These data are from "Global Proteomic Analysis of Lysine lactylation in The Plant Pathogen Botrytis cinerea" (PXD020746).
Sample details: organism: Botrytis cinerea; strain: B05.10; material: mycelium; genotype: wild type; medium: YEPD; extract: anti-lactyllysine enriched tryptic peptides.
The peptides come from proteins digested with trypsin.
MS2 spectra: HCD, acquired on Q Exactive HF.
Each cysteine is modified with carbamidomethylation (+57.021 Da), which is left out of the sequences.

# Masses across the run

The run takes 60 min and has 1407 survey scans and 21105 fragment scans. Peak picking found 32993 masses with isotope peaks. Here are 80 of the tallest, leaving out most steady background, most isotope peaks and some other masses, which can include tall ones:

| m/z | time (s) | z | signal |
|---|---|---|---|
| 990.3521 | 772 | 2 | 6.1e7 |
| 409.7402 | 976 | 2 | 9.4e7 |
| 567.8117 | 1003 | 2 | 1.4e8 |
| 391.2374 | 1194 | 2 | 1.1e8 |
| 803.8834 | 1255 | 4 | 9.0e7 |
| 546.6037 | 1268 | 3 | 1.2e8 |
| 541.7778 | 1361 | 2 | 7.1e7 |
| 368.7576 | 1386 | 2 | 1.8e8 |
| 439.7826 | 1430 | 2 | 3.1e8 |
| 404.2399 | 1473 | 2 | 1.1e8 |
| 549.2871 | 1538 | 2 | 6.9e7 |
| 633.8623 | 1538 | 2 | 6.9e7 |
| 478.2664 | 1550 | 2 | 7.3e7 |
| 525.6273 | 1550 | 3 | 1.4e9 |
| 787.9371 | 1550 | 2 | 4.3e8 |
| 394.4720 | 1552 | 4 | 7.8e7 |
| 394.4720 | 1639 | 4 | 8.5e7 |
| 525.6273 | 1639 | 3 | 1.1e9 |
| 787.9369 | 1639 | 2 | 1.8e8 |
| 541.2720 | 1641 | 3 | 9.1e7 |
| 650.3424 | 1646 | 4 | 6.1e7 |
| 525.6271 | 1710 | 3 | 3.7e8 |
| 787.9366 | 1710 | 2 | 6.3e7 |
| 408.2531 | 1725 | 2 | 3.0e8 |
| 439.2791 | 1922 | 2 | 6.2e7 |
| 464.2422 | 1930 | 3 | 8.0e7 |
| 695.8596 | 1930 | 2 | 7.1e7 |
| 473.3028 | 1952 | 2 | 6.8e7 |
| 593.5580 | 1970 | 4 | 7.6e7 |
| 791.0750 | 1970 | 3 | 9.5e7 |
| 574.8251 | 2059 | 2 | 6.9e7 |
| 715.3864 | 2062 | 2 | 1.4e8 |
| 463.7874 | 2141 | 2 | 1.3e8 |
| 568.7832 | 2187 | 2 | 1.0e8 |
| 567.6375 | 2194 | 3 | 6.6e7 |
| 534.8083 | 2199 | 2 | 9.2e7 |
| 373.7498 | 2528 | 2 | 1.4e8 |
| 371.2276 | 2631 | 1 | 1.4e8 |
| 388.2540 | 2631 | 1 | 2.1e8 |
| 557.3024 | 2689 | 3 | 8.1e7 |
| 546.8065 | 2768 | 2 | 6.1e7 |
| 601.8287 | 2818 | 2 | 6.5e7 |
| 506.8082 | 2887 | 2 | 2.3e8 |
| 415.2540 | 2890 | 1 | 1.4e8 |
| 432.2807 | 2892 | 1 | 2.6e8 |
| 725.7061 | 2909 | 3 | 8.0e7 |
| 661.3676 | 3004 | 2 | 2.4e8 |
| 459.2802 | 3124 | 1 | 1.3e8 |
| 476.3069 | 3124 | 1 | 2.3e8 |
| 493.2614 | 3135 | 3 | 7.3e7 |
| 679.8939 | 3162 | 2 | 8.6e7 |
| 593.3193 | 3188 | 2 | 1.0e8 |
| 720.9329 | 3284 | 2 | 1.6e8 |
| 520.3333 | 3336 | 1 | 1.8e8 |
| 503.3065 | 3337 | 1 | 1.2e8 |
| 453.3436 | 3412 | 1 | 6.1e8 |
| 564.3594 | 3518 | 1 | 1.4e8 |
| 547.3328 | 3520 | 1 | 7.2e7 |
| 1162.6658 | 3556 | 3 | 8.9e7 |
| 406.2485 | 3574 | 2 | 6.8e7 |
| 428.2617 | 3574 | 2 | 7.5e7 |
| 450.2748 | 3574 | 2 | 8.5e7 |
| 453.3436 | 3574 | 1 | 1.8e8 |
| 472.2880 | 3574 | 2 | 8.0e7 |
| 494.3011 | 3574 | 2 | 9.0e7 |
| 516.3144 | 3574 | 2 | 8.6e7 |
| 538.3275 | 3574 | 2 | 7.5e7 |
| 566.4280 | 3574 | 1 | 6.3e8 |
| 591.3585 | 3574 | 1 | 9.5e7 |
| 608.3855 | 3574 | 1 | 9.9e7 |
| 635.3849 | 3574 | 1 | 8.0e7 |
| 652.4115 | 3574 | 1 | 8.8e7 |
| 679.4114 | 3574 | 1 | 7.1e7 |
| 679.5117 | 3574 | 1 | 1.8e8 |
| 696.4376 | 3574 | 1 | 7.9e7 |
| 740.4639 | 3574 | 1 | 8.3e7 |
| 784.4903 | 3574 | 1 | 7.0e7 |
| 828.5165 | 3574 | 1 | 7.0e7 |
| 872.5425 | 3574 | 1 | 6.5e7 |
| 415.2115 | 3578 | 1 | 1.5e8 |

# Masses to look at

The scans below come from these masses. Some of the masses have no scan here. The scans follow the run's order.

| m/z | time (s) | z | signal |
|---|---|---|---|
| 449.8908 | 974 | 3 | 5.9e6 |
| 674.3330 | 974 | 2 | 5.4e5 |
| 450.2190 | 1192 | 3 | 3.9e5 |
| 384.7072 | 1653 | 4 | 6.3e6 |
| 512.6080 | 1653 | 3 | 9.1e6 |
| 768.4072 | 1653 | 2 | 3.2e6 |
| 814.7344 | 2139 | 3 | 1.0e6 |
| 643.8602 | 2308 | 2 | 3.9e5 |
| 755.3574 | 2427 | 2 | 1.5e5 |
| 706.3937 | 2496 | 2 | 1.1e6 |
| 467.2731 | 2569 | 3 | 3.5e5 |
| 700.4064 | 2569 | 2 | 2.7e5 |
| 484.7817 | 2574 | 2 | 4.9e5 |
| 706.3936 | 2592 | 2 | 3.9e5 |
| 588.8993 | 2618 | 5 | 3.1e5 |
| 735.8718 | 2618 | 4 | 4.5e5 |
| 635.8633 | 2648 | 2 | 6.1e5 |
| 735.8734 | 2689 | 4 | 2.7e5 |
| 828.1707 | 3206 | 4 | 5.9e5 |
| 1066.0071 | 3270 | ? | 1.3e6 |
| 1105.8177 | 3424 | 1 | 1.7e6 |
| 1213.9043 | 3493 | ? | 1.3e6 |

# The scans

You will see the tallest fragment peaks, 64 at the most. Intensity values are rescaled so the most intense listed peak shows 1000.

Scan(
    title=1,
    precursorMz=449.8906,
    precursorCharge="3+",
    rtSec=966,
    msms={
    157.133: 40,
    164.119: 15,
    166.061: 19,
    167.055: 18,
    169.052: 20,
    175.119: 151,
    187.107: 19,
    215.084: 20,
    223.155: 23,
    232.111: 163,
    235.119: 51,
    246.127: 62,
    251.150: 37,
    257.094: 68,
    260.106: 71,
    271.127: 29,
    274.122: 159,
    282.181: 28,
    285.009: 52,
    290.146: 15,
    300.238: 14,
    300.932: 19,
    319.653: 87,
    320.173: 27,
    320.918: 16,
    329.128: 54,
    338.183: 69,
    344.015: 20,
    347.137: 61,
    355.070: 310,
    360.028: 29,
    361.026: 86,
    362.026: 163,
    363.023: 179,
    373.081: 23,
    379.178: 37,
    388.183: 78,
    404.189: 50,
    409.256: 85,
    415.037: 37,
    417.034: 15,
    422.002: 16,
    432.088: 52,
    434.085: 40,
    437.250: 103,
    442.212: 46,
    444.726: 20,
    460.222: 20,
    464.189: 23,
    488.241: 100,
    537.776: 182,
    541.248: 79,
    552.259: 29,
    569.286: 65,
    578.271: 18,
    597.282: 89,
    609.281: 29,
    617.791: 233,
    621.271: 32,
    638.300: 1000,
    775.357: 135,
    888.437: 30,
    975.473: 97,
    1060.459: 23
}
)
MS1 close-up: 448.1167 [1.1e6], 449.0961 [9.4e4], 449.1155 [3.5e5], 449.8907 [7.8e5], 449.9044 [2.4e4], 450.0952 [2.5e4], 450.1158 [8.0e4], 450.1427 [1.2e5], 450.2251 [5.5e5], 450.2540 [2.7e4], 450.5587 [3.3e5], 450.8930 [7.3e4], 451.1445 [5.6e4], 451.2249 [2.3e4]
Candidate sequences: {"ICVSLHPHNDR": "99%"}
Labelled peaks: y1 = 175.12 | VS internal = 187.11 | LH-CO internal = 223.16 | CV-CO internal = 232.11 | HP internal = 235.12 | a2 = 246.13 | LH internal = 251.15 | CV internal = 260.11 | y4^2 = 271.13 | b2 = 274.12 | y2 = 290.15 | y5^2 = 319.65 | SLH-H2O internal = 320.17 | CVS-H2O internal = 329.13 | SLH internal = 338.18 | CVS internal = 347.14 | y6-H2O^2 = 379.18 | y6^2 = 388.18 | y3 = 404.19 | VSLH internal = 437.25 | b4-H2O = 442.21 | y7^2 = 444.73 | b4 = 460.22 | PHND internal = 464.19 | y8^2 = 488.24 | y9^2 = 537.78 | y4 = 541.25 | b10-H2O^2 = 578.27 | y10-NH3^2 = 609.28 | y10^2 = 617.79 | y5-NH3 = 621.27 | y5 = 638.30 | y6 = 775.36 | y7 = 888.44 | y8 = 975.47

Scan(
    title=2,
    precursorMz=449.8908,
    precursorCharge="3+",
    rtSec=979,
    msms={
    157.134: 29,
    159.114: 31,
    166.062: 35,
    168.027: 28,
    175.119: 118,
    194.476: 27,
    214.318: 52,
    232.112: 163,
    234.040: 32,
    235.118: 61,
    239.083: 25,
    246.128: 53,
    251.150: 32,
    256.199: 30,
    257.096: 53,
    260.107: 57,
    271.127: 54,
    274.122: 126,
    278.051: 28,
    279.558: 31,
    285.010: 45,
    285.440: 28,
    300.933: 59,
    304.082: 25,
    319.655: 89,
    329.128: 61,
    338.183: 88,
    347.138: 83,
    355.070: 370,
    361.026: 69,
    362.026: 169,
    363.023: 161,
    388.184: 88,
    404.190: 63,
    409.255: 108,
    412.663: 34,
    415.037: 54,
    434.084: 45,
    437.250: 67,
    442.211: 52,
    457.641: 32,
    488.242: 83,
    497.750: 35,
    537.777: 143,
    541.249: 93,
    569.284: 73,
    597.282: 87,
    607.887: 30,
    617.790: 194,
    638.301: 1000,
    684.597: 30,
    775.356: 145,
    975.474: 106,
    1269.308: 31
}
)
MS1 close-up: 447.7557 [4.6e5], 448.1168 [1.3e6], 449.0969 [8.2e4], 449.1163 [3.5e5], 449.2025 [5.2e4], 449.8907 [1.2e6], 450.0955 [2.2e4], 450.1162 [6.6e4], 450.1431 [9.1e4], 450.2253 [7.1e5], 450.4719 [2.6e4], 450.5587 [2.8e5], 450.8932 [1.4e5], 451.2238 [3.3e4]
The same precursor as scan 1 and at about the same time. Shared peaks include scan 1's y5, y5^2, y6, y6^2, y8, y8^2, y9^2 and y10^2.
Candidate sequences: {"ICVSLHPHNDR": "98%"}
Labelled peaks: y1 = 175.12 | CV-CO internal = 232.11 | HP internal = 235.12 | a2 = 246.13 | LH internal = 251.15 | CV internal = 260.11 | y4^2 = 271.13 | b2 = 274.12 | y5^2 = 319.66 | CVS-H2O internal = 329.13 | SLH internal = 338.18 | CVS internal = 347.14 | y6^2 = 388.18 | y3 = 404.19 | VSLH internal = 437.25 | b4-H2O = 442.21 | y8^2 = 488.24 | y9^2 = 537.78 | y4 = 541.25 | y10^2 = 617.79 | y5 = 638.30 | y6 = 775.36 | y8 = 975.47

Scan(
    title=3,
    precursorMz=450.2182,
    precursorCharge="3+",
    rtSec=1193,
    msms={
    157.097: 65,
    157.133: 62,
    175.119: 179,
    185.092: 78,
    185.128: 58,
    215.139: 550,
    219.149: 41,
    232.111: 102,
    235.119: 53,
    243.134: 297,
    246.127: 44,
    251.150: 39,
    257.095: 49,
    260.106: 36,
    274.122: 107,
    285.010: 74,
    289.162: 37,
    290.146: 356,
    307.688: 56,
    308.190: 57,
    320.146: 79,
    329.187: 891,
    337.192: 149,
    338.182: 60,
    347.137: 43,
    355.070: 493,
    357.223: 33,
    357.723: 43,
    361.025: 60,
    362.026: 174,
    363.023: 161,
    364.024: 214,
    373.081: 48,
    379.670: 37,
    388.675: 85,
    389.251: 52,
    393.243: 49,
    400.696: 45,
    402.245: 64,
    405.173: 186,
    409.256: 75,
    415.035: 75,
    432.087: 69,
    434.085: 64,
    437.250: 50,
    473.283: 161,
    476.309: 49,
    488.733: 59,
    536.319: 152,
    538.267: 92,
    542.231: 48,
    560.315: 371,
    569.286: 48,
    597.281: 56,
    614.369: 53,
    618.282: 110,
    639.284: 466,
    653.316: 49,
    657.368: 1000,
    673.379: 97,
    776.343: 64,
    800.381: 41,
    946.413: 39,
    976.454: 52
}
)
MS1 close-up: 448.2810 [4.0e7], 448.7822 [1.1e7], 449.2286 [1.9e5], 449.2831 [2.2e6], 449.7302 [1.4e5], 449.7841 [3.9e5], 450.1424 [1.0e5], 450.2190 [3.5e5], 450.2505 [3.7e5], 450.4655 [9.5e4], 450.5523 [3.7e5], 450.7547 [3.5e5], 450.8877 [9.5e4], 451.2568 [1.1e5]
Relative to scan 2, this peptide measures about 0.98 Da heavier. Recurring here: scan 2's b2 and y1. Shifted by that mass, divided by the ion's charge: that scan's y3 to 405.17, y4 to 542.23, y5 to 639.28, y5^2 to 320.15, y6 to 776.34.
Candidate sequences: {"ICVSLHPHN(deam)DR": "99%"}
Labelled peaks: y1 = 175.12 | a2 = 246.13 | b2 = 274.12 | y2 = 290.15 | y5^2 = 320.15 | SLH internal = 338.18 | CVS internal = 347.14 | y6-H2O^2 = 379.67 | y6^2 = 388.68 | y3 = 405.17 | VSLH internal = 437.25 | y8^2 = 488.73 | y9^2 = 538.27 | y4 = 542.23 | y10^2 = 618.28 | y5 = 639.28 | y6 = 776.34 | y8 = 976.45

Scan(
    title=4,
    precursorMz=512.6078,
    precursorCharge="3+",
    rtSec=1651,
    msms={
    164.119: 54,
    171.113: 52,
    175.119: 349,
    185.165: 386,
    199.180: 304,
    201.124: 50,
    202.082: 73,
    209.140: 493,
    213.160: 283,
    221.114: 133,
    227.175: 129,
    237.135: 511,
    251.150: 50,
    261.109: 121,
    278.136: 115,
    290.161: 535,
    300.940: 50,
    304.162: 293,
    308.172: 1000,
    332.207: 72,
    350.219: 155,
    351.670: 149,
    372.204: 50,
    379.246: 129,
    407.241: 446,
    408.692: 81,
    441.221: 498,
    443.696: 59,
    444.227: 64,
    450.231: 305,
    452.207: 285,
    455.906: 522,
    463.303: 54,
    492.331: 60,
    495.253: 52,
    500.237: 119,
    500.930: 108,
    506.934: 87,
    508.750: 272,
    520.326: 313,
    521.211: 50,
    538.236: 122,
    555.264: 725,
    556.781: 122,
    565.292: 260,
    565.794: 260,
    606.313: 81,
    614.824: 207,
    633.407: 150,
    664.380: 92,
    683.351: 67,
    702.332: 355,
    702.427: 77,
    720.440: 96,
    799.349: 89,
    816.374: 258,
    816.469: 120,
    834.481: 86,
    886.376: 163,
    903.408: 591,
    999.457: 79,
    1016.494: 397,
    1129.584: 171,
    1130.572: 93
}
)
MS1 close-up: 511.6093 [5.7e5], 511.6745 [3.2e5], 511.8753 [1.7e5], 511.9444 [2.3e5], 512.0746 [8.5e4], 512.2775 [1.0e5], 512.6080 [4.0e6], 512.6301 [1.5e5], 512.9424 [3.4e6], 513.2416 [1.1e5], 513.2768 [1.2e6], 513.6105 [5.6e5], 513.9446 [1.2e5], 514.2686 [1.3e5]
Candidate sequences: {"GIHVILSNFNHER": "99%"}
Labelled peaks: b2 = 171.11 | y1 = 175.12 | VI-CO internal = 185.17 | IL-CO internal = 199.18 | LS internal = 201.12 | SN internal = 202.08 | HV-CO internal = 209.14 | VI internal = 213.16 | y3^2 = 221.11 | IL internal = 227.18 | HV internal = 237.14 | IH internal = 251.15 | y4^2 = 278.14 | b3-H2O = 290.16 | y2 = 304.16 | b3 = 308.17 | IHV internal = 350.22 | y5^2 = 351.67 | a4 = 379.25 | b4 = 407.24 | y6^2 = 408.69 | y3 = 441.22 | y7-NH3^2 = 443.70 | y7^2 = 452.21 | y11^3 = 455.91 | IHVI internal = 463.30 | a5 = 492.33 | y8-NH3^2 = 500.24 | parent-NH3^3 = 506.93 | y8^2 = 508.75 | b5 = 520.33 | y4-NH3 = 538.24 | y4 = 555.26 | y9-NH3^2 = 556.78 | y9^2 = 565.29 | y9^2 iso1 = 565.79 | y10-NH3^2 = 606.31 | y10^2 = 614.82 | b6 = 633.41 | y11^2 = 683.35 | y5 = 702.33 | b7-H2O = 702.43 | b7 = 720.44 | y6-NH3 = 799.35 | y6 = 816.37 | b8-H2O = 816.47 | b8 = 834.48 | y7-NH3 = 886.38 | y7 = 903.41 | y8-NH3 = 999.46 | y8 = 1016.49 | y9 = 1129.58

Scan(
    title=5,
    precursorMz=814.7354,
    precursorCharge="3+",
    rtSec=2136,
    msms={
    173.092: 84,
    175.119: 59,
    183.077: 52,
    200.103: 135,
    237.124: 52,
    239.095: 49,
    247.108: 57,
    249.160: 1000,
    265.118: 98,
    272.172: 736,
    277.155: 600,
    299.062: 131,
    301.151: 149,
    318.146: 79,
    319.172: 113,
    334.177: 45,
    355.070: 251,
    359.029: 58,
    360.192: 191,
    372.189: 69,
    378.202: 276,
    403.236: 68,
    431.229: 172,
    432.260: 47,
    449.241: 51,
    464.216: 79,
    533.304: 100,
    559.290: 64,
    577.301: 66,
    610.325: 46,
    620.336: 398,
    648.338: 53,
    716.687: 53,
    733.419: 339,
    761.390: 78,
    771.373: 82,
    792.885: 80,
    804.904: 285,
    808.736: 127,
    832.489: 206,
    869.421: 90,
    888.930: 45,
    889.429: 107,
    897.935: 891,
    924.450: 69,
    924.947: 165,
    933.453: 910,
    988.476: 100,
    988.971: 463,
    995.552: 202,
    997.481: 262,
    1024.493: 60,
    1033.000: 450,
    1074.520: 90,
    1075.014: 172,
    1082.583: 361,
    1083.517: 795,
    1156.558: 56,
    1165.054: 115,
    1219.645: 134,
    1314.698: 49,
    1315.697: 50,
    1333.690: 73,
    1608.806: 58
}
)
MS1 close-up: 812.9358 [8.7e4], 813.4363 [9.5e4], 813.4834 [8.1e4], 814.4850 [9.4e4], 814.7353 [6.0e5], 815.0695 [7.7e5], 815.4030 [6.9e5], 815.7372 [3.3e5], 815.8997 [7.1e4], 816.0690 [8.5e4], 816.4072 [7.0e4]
Candidate sequences: {"IYTAQAGESSTNHSYVISTLSGR": "99%"}
Labelled peaks: TA internal = 173.09 | y1 = 175.12 | AQ internal = 200.10 | YT-CO internal = 237.12 | YT-H2O internal = 247.11 | a2 = 249.16 | YT internal = 265.12 | b2 = 277.16 | TAQ internal = 301.15 | y3 = 319.17 | b3-H2O = 360.19 | TAQA internal = 372.19 | b3 = 378.20 | b4-H2O = 431.23 | y4 = 432.26 | b4 = 449.24 | YTAQ internal = 464.22 | y5 = 533.30 | b5-H2O = 559.29 | b5 = 577.30 | y11^2 = 610.33 | y6 = 620.34 | b6 = 648.34 | y7 = 733.42 | y14^2 = 761.39 | y15^2 = 804.90 | parent-H2O^3 = 808.74 | y8 = 832.49 | y16^2 = 869.42 | y17-H2O^2 = 888.93 | y17-NH3^2 = 889.43 | y17^2 = 897.94 | y18-H2O^2 = 924.45 | y18-NH3^2 = 924.95 | y18^2 = 933.45 | y19-H2O^2 = 988.48 | y19-NH3^2 = 988.97 | y9 = 995.55 | y19^2 = 997.48 | y20-NH3^2 = 1024.49 | y20^2 = 1033.00 | y21-H2O^2 = 1074.52 | y21-NH3^2 = 1075.01 | y10 = 1082.58 | y21^2 = 1083.52 | y22^2 = 1165.05 | y11 = 1219.65 | y12 = 1333.69 | y15 = 1608.81

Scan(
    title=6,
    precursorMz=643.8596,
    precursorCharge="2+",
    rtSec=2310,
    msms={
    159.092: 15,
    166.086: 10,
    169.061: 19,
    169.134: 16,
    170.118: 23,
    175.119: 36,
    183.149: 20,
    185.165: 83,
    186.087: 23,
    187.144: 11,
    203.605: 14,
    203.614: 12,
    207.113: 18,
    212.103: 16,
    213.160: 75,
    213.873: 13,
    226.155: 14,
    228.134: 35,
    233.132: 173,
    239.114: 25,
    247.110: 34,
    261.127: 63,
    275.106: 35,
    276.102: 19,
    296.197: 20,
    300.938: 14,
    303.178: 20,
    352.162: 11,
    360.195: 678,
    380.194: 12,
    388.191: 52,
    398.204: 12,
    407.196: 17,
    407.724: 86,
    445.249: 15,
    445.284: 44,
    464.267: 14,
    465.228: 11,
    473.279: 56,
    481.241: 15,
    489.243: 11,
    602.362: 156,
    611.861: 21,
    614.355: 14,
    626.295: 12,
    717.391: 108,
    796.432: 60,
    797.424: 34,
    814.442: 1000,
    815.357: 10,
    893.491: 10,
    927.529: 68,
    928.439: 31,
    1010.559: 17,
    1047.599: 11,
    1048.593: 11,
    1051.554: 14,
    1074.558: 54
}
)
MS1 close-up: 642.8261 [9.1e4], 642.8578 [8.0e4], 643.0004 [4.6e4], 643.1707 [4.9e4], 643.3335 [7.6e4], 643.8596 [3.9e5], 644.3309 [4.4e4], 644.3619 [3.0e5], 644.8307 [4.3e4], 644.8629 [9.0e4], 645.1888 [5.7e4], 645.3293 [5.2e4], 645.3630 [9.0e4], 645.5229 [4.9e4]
Candidate sequences: {"LVM(ox)IPDGGVK(hib)R": "85%"}
Labelled peaks: y1 = 175.12 | a2 = 185.17 | b2 = 213.16 | M(ox)I-CO internal = 233.13 | VM(ox) internal = 247.11 | M(ox)I internal = 261.13 | b3-CH4SO = 296.20 | b3 = 360.20 | y7^2 = 407.72 | a4 = 445.28 | y8^2 = 464.27 | b4 = 473.28 | y5 = 602.36 | parent-CH4SO^2 = 611.86 | y6 = 717.39 | y7-H2O = 796.43 | y7 = 814.44 | y8 = 927.53 | y9-CH4SO = 1010.56 | y9 = 1074.56

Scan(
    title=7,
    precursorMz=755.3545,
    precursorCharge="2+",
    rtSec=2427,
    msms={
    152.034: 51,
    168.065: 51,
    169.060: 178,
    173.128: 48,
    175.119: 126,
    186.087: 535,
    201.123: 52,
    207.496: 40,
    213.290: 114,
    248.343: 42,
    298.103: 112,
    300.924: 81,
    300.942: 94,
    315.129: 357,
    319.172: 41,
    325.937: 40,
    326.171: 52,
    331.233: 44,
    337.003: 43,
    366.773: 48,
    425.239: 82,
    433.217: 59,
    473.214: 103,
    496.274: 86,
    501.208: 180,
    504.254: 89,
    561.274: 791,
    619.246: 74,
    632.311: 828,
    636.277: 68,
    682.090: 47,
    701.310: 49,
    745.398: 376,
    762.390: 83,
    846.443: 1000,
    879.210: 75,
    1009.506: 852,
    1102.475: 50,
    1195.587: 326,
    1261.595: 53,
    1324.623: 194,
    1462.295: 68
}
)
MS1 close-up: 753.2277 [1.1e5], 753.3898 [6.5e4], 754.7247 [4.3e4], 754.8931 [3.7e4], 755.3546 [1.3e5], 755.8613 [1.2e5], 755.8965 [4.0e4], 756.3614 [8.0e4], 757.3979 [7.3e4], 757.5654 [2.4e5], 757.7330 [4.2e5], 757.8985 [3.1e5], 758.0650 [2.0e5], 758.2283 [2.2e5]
Candidate sequences: {"GQEWYTLAGANSGR": "99%"}
Labelled peaks: b2-NH3 = 169.06 | y1 = 175.12 | b2 = 186.09 | b3-NH3 = 298.10 | b3 = 315.13 | y3 = 319.17 | y4 = 433.22 | a4 = 473.21 | b4 = 501.21 | y5 = 504.25 | y6 = 561.27 | y7 = 632.31 | y8 = 745.40 | y9 = 846.44 | y10 = 1009.51 | y11 = 1195.59 | y12 = 1324.62

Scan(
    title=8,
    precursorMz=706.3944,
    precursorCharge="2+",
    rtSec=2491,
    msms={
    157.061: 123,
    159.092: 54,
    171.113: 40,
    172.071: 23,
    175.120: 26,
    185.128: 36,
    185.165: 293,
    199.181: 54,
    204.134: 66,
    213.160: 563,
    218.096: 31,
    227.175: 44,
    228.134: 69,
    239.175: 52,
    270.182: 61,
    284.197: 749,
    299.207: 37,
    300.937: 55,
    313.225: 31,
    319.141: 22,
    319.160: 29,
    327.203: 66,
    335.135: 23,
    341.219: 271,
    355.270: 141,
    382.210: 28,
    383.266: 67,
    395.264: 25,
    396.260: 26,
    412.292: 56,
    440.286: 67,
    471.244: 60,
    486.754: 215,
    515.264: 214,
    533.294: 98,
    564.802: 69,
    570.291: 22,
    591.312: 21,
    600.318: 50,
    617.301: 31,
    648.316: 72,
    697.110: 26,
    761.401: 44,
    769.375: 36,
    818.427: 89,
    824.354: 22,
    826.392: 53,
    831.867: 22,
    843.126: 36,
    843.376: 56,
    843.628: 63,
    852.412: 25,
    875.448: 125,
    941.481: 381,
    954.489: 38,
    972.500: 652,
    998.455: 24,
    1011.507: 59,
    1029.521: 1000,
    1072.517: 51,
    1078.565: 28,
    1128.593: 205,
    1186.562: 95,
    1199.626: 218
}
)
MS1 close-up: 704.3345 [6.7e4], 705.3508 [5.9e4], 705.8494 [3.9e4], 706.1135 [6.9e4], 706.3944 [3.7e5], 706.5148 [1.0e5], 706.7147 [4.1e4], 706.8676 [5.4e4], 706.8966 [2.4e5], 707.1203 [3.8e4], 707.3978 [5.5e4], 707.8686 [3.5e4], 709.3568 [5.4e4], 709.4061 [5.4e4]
Candidate sequences: {"VLAVGPGGLDK(hib)DGK": "90%"}
Labelled peaks: AV internal = 171.11 | LA internal = 185.13 | a2 = 185.17 | y2 = 204.13 | b2 = 213.16 | AVG internal = 228.13 | b3 = 284.20 | y3 = 319.16 | LAVG internal = 341.22 | a4 = 355.27 | b4 = 383.27 | a5 = 412.29 | b5 = 440.29 | y9^2 = 486.75 | y10^2 = 515.26 | y4 = 533.29 | y11^2 = 564.80 | y12-H2O^2 = 591.31 | y12^2 = 600.32 | y5 = 648.32 | y6 = 761.40 | y7 = 818.43 | y8 = 875.45 | y9-H2O = 954.49 | y9 = 972.50 | y10-H2O = 1011.51 | y10 = 1029.52 | y11 = 1128.59 | y12 = 1199.63

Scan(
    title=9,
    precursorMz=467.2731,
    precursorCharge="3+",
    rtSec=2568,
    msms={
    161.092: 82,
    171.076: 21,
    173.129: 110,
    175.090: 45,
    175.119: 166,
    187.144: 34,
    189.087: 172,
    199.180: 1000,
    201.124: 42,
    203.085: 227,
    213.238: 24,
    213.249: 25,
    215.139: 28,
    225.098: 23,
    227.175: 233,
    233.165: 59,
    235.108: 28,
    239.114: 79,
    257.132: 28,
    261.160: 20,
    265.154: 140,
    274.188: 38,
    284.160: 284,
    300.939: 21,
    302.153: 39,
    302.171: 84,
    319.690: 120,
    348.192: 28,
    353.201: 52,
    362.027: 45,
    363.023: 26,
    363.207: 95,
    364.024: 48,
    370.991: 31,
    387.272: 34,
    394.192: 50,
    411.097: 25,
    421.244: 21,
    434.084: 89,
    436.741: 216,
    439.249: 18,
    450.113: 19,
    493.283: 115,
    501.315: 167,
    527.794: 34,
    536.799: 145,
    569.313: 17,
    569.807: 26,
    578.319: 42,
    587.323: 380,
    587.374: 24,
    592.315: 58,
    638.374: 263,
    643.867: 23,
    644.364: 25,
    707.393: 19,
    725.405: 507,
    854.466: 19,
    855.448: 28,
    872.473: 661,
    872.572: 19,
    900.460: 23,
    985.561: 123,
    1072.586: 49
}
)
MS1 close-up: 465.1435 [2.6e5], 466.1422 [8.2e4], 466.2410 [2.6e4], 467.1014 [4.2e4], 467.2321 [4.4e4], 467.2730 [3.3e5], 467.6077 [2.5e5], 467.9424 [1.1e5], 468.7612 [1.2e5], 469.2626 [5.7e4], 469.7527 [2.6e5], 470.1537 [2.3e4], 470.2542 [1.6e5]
Candidate sequences: {"LITSIFSHNLVR": "99%"}
Labelled peaks: TS-CO internal = 161.09 | TS-H2O internal = 171.08 | SI-CO internal = 173.13 | y1 = 175.12 | IT-CO internal = 187.14 | TS internal = 189.09 | a2 = 199.18 | SI internal = 201.12 | IT internal = 215.14 | SH internal = 225.10 | b2 = 227.18 | IF-CO internal = 233.17 | FS internal = 235.11 | IF internal = 261.16 | y2 = 274.19 | ITS-H2O internal = 284.16 | ITS internal = 302.17 | y5^2 = 319.69 | SIF internal = 348.19 | y6^2 = 363.21 | y3 = 387.27 | y7^2 = 436.74 | y8^2 = 493.28 | y4 = 501.32 | y9-H2O^2 = 527.79 | y9^2 = 536.80 | y10-H2O^2 = 578.32 | y10^2 = 587.32 | y5 = 638.37 | y11^2 = 643.87 | y11^2 iso1 = 644.36 | y6-H2O = 707.39 | y6 = 725.41 | y7-H2O = 854.47 | y7-NH3 = 855.45 | y7 = 872.47 | y8 = 985.56 | y9 = 1072.59

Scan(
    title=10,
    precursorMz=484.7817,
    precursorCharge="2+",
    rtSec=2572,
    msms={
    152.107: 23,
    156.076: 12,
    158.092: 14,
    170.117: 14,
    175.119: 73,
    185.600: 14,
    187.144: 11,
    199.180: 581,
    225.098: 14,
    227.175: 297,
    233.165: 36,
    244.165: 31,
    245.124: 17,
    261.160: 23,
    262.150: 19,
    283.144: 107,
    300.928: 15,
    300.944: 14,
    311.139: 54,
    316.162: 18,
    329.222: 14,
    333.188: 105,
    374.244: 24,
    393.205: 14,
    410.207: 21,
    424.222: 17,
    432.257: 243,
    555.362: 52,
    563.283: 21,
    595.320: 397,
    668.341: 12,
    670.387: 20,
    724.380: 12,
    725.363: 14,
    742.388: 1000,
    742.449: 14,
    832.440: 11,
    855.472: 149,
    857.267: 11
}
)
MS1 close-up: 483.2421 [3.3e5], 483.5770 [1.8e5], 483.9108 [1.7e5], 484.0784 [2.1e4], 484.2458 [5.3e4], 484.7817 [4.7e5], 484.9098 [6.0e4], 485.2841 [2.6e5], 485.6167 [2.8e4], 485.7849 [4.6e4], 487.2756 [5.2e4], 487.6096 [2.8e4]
Candidate sequences: {"ILFYVASR": "98%"}
Labelled peaks: y1-NH3 = 158.09 | y1 = 175.12 | a2 = 199.18 | b2 = 227.18 | LF-CO internal = 233.17 | y2-NH3 = 245.12 | LF internal = 261.16 | y2 = 262.15 | FY-CO internal = 283.14 | FY internal = 311.14 | y3-NH3 = 316.16 | y3 = 333.19 | b3 = 374.24 | FYV internal = 410.21 | LFY internal = 424.22 | y4 = 432.26 | y5 = 595.32 | y6-H2O = 724.38 | y6-NH3 = 725.36 | y6 = 742.39 | y7 = 855.47

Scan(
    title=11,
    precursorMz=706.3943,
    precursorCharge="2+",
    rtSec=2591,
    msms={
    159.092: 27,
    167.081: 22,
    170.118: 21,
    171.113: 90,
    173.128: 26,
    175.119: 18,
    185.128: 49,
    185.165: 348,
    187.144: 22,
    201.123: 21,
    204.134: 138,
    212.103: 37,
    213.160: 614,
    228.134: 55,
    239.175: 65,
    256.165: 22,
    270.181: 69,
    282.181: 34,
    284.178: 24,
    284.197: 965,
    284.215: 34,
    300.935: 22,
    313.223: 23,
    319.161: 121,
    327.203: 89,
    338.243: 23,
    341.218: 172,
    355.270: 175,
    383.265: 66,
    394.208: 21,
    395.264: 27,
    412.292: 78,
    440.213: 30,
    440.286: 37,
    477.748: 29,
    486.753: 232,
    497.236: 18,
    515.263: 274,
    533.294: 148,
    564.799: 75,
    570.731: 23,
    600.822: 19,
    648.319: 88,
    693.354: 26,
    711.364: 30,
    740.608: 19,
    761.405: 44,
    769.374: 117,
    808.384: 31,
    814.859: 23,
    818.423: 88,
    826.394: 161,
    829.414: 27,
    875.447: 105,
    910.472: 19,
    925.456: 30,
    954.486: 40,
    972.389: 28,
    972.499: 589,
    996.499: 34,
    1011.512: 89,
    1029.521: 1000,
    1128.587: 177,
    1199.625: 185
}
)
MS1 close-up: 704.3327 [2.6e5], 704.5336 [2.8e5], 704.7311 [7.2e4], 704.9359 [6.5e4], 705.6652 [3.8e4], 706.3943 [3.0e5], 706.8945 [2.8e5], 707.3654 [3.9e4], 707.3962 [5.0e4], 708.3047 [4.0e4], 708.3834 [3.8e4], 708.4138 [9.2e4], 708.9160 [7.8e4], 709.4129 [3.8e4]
The same precursor as scan 8, but 2 min later. Shared peaks include scan 8's y8, y9, y9^2, y10, y10^2, y11, y11^2 and y12.
Candidate sequences: {"VLAVGPGGLDK(hib)DGK": "90%"}
Labelled peaks: AV internal = 171.11 | LA internal = 185.13 | a2 = 185.17 | y2 = 204.13 | GPG internal = 212.10 | b2 = 213.16 | AVG internal = 228.13 | b3 = 284.20 | y3 = 319.16 | LAVG internal = 341.22 | a4 = 355.27 | b4 = 383.27 | a5 = 412.29 | PGGLD internal = 440.21 | b5 = 440.29 | y9-H2O^2 = 477.75 | y9^2 = 486.75 | y10^2 = 515.26 | y4 = 533.29 | y11^2 = 564.80 | y5 = 648.32 | y6 = 761.41 | y7 = 818.42 | y8 = 875.45 | y9-H2O = 954.49 | y9 = 972.50 | y10-H2O = 1011.51 | y10 = 1029.52 | y11 = 1128.59 | y12 = 1199.63

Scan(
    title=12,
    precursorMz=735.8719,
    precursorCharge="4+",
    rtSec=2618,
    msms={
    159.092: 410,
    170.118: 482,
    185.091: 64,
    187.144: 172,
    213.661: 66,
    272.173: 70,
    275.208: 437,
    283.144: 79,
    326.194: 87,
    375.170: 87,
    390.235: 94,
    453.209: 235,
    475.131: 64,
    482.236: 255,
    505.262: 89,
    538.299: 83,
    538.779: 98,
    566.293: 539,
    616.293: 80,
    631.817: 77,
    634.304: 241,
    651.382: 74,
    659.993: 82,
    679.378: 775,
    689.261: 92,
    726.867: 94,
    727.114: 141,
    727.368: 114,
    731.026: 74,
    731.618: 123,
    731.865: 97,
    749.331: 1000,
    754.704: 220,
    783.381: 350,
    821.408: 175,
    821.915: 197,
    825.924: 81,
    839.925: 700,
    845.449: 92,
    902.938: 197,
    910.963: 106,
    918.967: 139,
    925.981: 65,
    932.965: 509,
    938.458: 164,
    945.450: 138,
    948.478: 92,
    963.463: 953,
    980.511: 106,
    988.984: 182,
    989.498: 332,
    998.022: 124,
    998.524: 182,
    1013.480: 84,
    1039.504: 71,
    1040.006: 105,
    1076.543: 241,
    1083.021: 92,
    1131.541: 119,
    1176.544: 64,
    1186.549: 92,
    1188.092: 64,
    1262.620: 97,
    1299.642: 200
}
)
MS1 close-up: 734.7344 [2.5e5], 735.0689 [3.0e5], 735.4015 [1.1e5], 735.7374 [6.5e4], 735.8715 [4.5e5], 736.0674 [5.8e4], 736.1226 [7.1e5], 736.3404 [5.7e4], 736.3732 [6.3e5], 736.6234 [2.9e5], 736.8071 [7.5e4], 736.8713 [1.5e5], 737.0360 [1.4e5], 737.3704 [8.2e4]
Candidate sequences: {"ISDHLLPSTTAYHEIWIK(hib)DEDDKK": "90%"}
Labelled peaks: Imm-W = 159.09 | PS internal = 185.09 | y2 = 275.21 | y6^2 = 375.17 | y3 = 390.24 | b4 = 453.21 | DEDD internal = 475.13 | y7^2 = 482.24 | y4 = 505.26 | a5 = 538.30 | y8^2 = 538.78 | b5 = 566.29 | y5-H2O = 616.29 | y9^2 = 631.82 | y5 = 634.30 | a6 = 651.38 | b6 = 679.38 | parent-NH3^4 = 731.62 | parent-NH3^4 iso1 = 731.87 | y6 = 749.33 | y18^3 = 754.70 | b14^2 = 783.38 | y12^2 = 821.41 | y12^2 iso1 = 821.92 | b15^2 = 839.93 | b8-H2O = 845.45 | y13^2 = 902.94 | b16^2 = 932.97 | y14^2 = 938.46 | y7-H2O = 945.45 | y7 = 963.46 | b17-H2O^2 = 980.51 | y15^2 = 988.98 | b17^2 = 989.50 | y16^2 = 1039.50 | y16^2 iso1 = 1040.01 | y8 = 1076.54 | y17^2 = 1083.02 | y18^2 = 1131.54 | y19^2 = 1188.09 | y9 = 1262.62

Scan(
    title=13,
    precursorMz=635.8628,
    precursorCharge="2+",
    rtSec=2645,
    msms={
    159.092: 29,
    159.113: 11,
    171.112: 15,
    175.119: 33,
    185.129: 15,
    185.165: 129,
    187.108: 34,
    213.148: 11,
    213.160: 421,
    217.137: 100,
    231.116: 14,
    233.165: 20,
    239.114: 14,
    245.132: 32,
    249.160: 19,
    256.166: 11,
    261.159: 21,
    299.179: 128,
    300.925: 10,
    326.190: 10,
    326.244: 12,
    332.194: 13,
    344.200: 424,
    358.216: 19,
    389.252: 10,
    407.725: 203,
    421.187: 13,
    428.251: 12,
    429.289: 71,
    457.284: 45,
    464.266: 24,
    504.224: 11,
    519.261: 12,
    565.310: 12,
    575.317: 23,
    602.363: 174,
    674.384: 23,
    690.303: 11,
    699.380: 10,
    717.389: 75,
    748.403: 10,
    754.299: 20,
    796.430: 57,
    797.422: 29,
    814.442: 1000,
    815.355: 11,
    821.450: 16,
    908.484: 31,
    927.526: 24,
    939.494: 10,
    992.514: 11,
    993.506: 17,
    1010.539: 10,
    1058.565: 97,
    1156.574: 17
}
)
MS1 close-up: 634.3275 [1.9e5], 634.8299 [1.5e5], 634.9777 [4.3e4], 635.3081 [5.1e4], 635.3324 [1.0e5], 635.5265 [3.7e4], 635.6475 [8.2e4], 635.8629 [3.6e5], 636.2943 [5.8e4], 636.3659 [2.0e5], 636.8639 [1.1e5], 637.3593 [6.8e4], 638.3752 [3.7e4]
Compared with scan 6, the neutral mass is about 15.99 Da lighter. Recurring here: that scan's b2, y1, y5, y6, y7, y7^2, y8 and y8^2. Shifted by that mass: scan 6's b3 to 344.20, b4 to 457.28, y9 to 1058.57.
Candidate sequences: {"LVMIPDGGVK(hib)R": "90%"}
Labelled peaks: y1 = 175.12 | a2 = 185.17 | b2 = 213.16 | MI-CO internal = 217.14 | VM internal = 231.12 | MI internal = 245.13 | b3-H2O = 326.19 | b3 = 344.20 | y2 = 389.25 | y7^2 = 407.73 | GGVK(hib) internal = 428.25 | a4 = 429.29 | b4 = 457.28 | y8^2 = 464.27 | y5 = 602.36 | y6-H2O = 699.38 | y6 = 717.39 | y7-H2O = 796.43 | y7-NH3 = 797.42 | y7 = 814.44 | y8 = 927.53 | y9 = 1058.57

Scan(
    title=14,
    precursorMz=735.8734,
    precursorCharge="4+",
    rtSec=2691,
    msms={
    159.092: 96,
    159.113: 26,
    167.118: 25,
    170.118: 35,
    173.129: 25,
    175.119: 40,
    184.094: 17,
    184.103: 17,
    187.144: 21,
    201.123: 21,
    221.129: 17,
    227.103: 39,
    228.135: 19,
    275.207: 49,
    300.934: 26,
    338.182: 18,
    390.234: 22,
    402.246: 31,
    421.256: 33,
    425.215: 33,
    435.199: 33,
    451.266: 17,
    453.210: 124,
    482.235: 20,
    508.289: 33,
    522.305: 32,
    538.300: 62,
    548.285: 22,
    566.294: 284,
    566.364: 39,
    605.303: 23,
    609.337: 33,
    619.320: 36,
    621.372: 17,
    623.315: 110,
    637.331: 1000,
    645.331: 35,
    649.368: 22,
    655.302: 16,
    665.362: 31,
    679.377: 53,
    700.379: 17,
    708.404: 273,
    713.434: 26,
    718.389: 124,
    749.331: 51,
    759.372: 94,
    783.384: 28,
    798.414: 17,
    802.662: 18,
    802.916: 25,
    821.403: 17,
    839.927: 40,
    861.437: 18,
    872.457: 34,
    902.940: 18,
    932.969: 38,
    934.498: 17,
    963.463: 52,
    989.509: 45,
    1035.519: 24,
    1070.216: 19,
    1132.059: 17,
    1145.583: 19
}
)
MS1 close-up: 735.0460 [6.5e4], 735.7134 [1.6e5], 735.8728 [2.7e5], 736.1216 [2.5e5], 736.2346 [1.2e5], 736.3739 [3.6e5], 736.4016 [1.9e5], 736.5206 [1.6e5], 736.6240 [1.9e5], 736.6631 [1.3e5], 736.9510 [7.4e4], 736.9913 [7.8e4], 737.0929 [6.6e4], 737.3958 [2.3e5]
Same precursor as scan 12. The peaks in common include scan 12's b17^2, y2, y3, y6, y7, y7^2, y12^2 and y13^2.
Candidate sequences: {"ISDHLLPSTTAYHEIWIK(hib)DEDDKK": "90%"}
Labelled peaks: Imm-W = 159.09 | a2 = 173.13 | b2 = 201.12 | y2 = 275.21 | y3 = 390.23 | a4 = 425.22 | b4-H2O = 435.20 | b4 = 453.21 | y7^2 = 482.24 | a5 = 538.30 | b5-H2O = 548.29 | b5 = 566.29 | b6 = 679.38 | y6 = 749.33 | b14^2 = 783.38 | y12^2 = 821.40 | b15^2 = 839.93 | y13^2 = 902.94 | b16^2 = 932.97 | y7 = 963.46 | b17^2 = 989.51 | b19-NH3^2 = 1145.58

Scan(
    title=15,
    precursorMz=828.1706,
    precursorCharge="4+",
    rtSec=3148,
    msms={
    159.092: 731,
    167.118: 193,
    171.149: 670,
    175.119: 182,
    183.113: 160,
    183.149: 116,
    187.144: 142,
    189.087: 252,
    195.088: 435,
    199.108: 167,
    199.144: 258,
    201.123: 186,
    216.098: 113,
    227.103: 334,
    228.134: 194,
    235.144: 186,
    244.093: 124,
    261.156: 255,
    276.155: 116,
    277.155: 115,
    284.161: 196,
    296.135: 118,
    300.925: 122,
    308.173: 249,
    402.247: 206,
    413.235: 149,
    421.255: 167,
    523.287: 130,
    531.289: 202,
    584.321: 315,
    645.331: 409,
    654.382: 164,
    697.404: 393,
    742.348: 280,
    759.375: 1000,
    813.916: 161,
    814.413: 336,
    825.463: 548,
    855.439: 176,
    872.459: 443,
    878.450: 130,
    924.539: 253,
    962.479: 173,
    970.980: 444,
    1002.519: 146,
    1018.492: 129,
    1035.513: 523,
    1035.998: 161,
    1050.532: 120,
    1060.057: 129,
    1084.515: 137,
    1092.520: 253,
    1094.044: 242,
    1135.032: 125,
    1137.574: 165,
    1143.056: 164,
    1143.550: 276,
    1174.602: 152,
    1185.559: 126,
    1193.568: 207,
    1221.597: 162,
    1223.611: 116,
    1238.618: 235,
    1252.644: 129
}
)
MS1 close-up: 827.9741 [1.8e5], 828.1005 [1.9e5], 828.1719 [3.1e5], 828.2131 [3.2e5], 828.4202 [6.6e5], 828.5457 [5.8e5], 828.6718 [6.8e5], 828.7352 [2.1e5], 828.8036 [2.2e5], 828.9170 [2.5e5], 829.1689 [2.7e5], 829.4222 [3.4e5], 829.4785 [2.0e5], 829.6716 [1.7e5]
Candidate sequences: {"GHLLYLQVTTNEGEQFQITSHVSGFYVNK": "99%"}
Labelled peaks: b2 = 195.09 | y2 = 261.16 | b3 = 308.17 | b7^2 = 413.24 | b4 = 421.26 | y4 = 523.29 | b5 = 584.32 | b6 = 697.40 | y14^2 = 813.92 | y7 = 814.41 | b7 = 825.46 | b8 = 924.54 | y17-NH3^2 = 962.48 | y17^2 = 970.98 | y18^2 = 1035.51 | y9 = 1050.53 | y19^2 = 1092.52 | y10 = 1137.57 | y20^2 = 1143.06 | y20^2 iso1 = 1143.55 | y21^2 = 1193.57 | y11-NH3 = 1221.60 | y11 = 1238.62

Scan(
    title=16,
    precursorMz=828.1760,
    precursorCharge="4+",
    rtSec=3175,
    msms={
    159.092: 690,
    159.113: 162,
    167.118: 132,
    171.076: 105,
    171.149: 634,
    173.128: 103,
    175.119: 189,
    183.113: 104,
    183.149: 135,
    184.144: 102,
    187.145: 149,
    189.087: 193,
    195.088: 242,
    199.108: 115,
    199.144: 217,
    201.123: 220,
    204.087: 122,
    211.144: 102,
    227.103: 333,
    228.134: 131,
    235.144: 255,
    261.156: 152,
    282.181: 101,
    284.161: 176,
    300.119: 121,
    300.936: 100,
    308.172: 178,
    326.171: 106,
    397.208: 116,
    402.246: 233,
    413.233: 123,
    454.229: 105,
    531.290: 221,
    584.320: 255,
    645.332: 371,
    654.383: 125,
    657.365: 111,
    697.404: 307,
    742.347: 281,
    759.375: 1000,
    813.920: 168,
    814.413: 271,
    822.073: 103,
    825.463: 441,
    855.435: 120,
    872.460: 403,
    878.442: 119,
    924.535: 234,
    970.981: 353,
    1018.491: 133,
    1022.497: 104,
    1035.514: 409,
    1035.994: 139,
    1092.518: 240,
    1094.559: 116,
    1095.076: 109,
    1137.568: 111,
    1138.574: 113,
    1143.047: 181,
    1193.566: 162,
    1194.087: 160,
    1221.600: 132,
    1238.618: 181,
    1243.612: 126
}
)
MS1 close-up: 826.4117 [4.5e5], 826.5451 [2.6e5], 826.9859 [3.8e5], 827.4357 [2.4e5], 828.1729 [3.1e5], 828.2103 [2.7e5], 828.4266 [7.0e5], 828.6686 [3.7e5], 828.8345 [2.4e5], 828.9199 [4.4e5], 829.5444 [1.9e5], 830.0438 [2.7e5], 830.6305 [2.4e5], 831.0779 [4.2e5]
The same precursor as scan 15 and at about the same time. Recurring here: scan 15's y7, y10, y11, y14^2, y17^2, y19^2, y20^2 and y21^2.
Candidate sequences: {"GHLLYLQVTTNEGEQFQITSHVSGFYVNK": "90%"}
Labelled peaks: b2 = 195.09 | y2 = 261.16 | b3 = 308.17 | b7^2 = 413.23 | b5 = 584.32 | b6 = 697.40 | y14^2 = 813.92 | y7 = 814.41 | b7 = 825.46 | b8 = 924.54 | y17^2 = 970.98 | y19^2 = 1092.52 | y10 = 1137.57 | y10 iso1 = 1138.57 | y20^2 = 1143.05 | y21^2 = 1193.57 | y11-NH3 = 1221.60 | y11 = 1238.62

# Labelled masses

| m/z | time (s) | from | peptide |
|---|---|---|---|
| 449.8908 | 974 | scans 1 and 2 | ICVSLHPHNDR |
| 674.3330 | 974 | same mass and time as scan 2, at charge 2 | ICVSLHPHNDR |
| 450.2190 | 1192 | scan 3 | ICVSLHPHN(deam)DR |
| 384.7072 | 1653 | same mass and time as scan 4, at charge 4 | GIHVILSNFNHER |
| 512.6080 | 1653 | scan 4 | GIHVILSNFNHER |
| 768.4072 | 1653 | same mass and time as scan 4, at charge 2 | GIHVILSNFNHER |
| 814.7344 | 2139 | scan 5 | IYTAQAGESSTNHSYVISTLSGR |
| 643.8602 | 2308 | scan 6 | LVM(ox)IPDGGVK(hib)R |
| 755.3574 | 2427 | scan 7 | GQEWYTLAGANSGR |
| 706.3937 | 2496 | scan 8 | VLAVGPGGLDK(hib)DGK |
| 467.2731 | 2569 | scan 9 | LITSIFSHNLVR |
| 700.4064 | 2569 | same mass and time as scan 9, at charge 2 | LITSIFSHNLVR |
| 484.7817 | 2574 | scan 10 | ILFYVASR |
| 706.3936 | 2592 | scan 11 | VLAVGPGGLDK(hib)DGK |
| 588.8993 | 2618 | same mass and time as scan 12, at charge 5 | ISDHLLPSTTAYHEIWIK(hib)DEDDKK |
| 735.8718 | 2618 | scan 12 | ISDHLLPSTTAYHEIWIK(hib)DEDDKK |
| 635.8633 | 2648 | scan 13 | LVMIPDGGVK(hib)R |
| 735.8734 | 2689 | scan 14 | ISDHLLPSTTAYHEIWIK(hib)DEDDKK |
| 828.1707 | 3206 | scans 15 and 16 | GHLLYLQVTTNEGEQFQITSHVSGFYVNK |
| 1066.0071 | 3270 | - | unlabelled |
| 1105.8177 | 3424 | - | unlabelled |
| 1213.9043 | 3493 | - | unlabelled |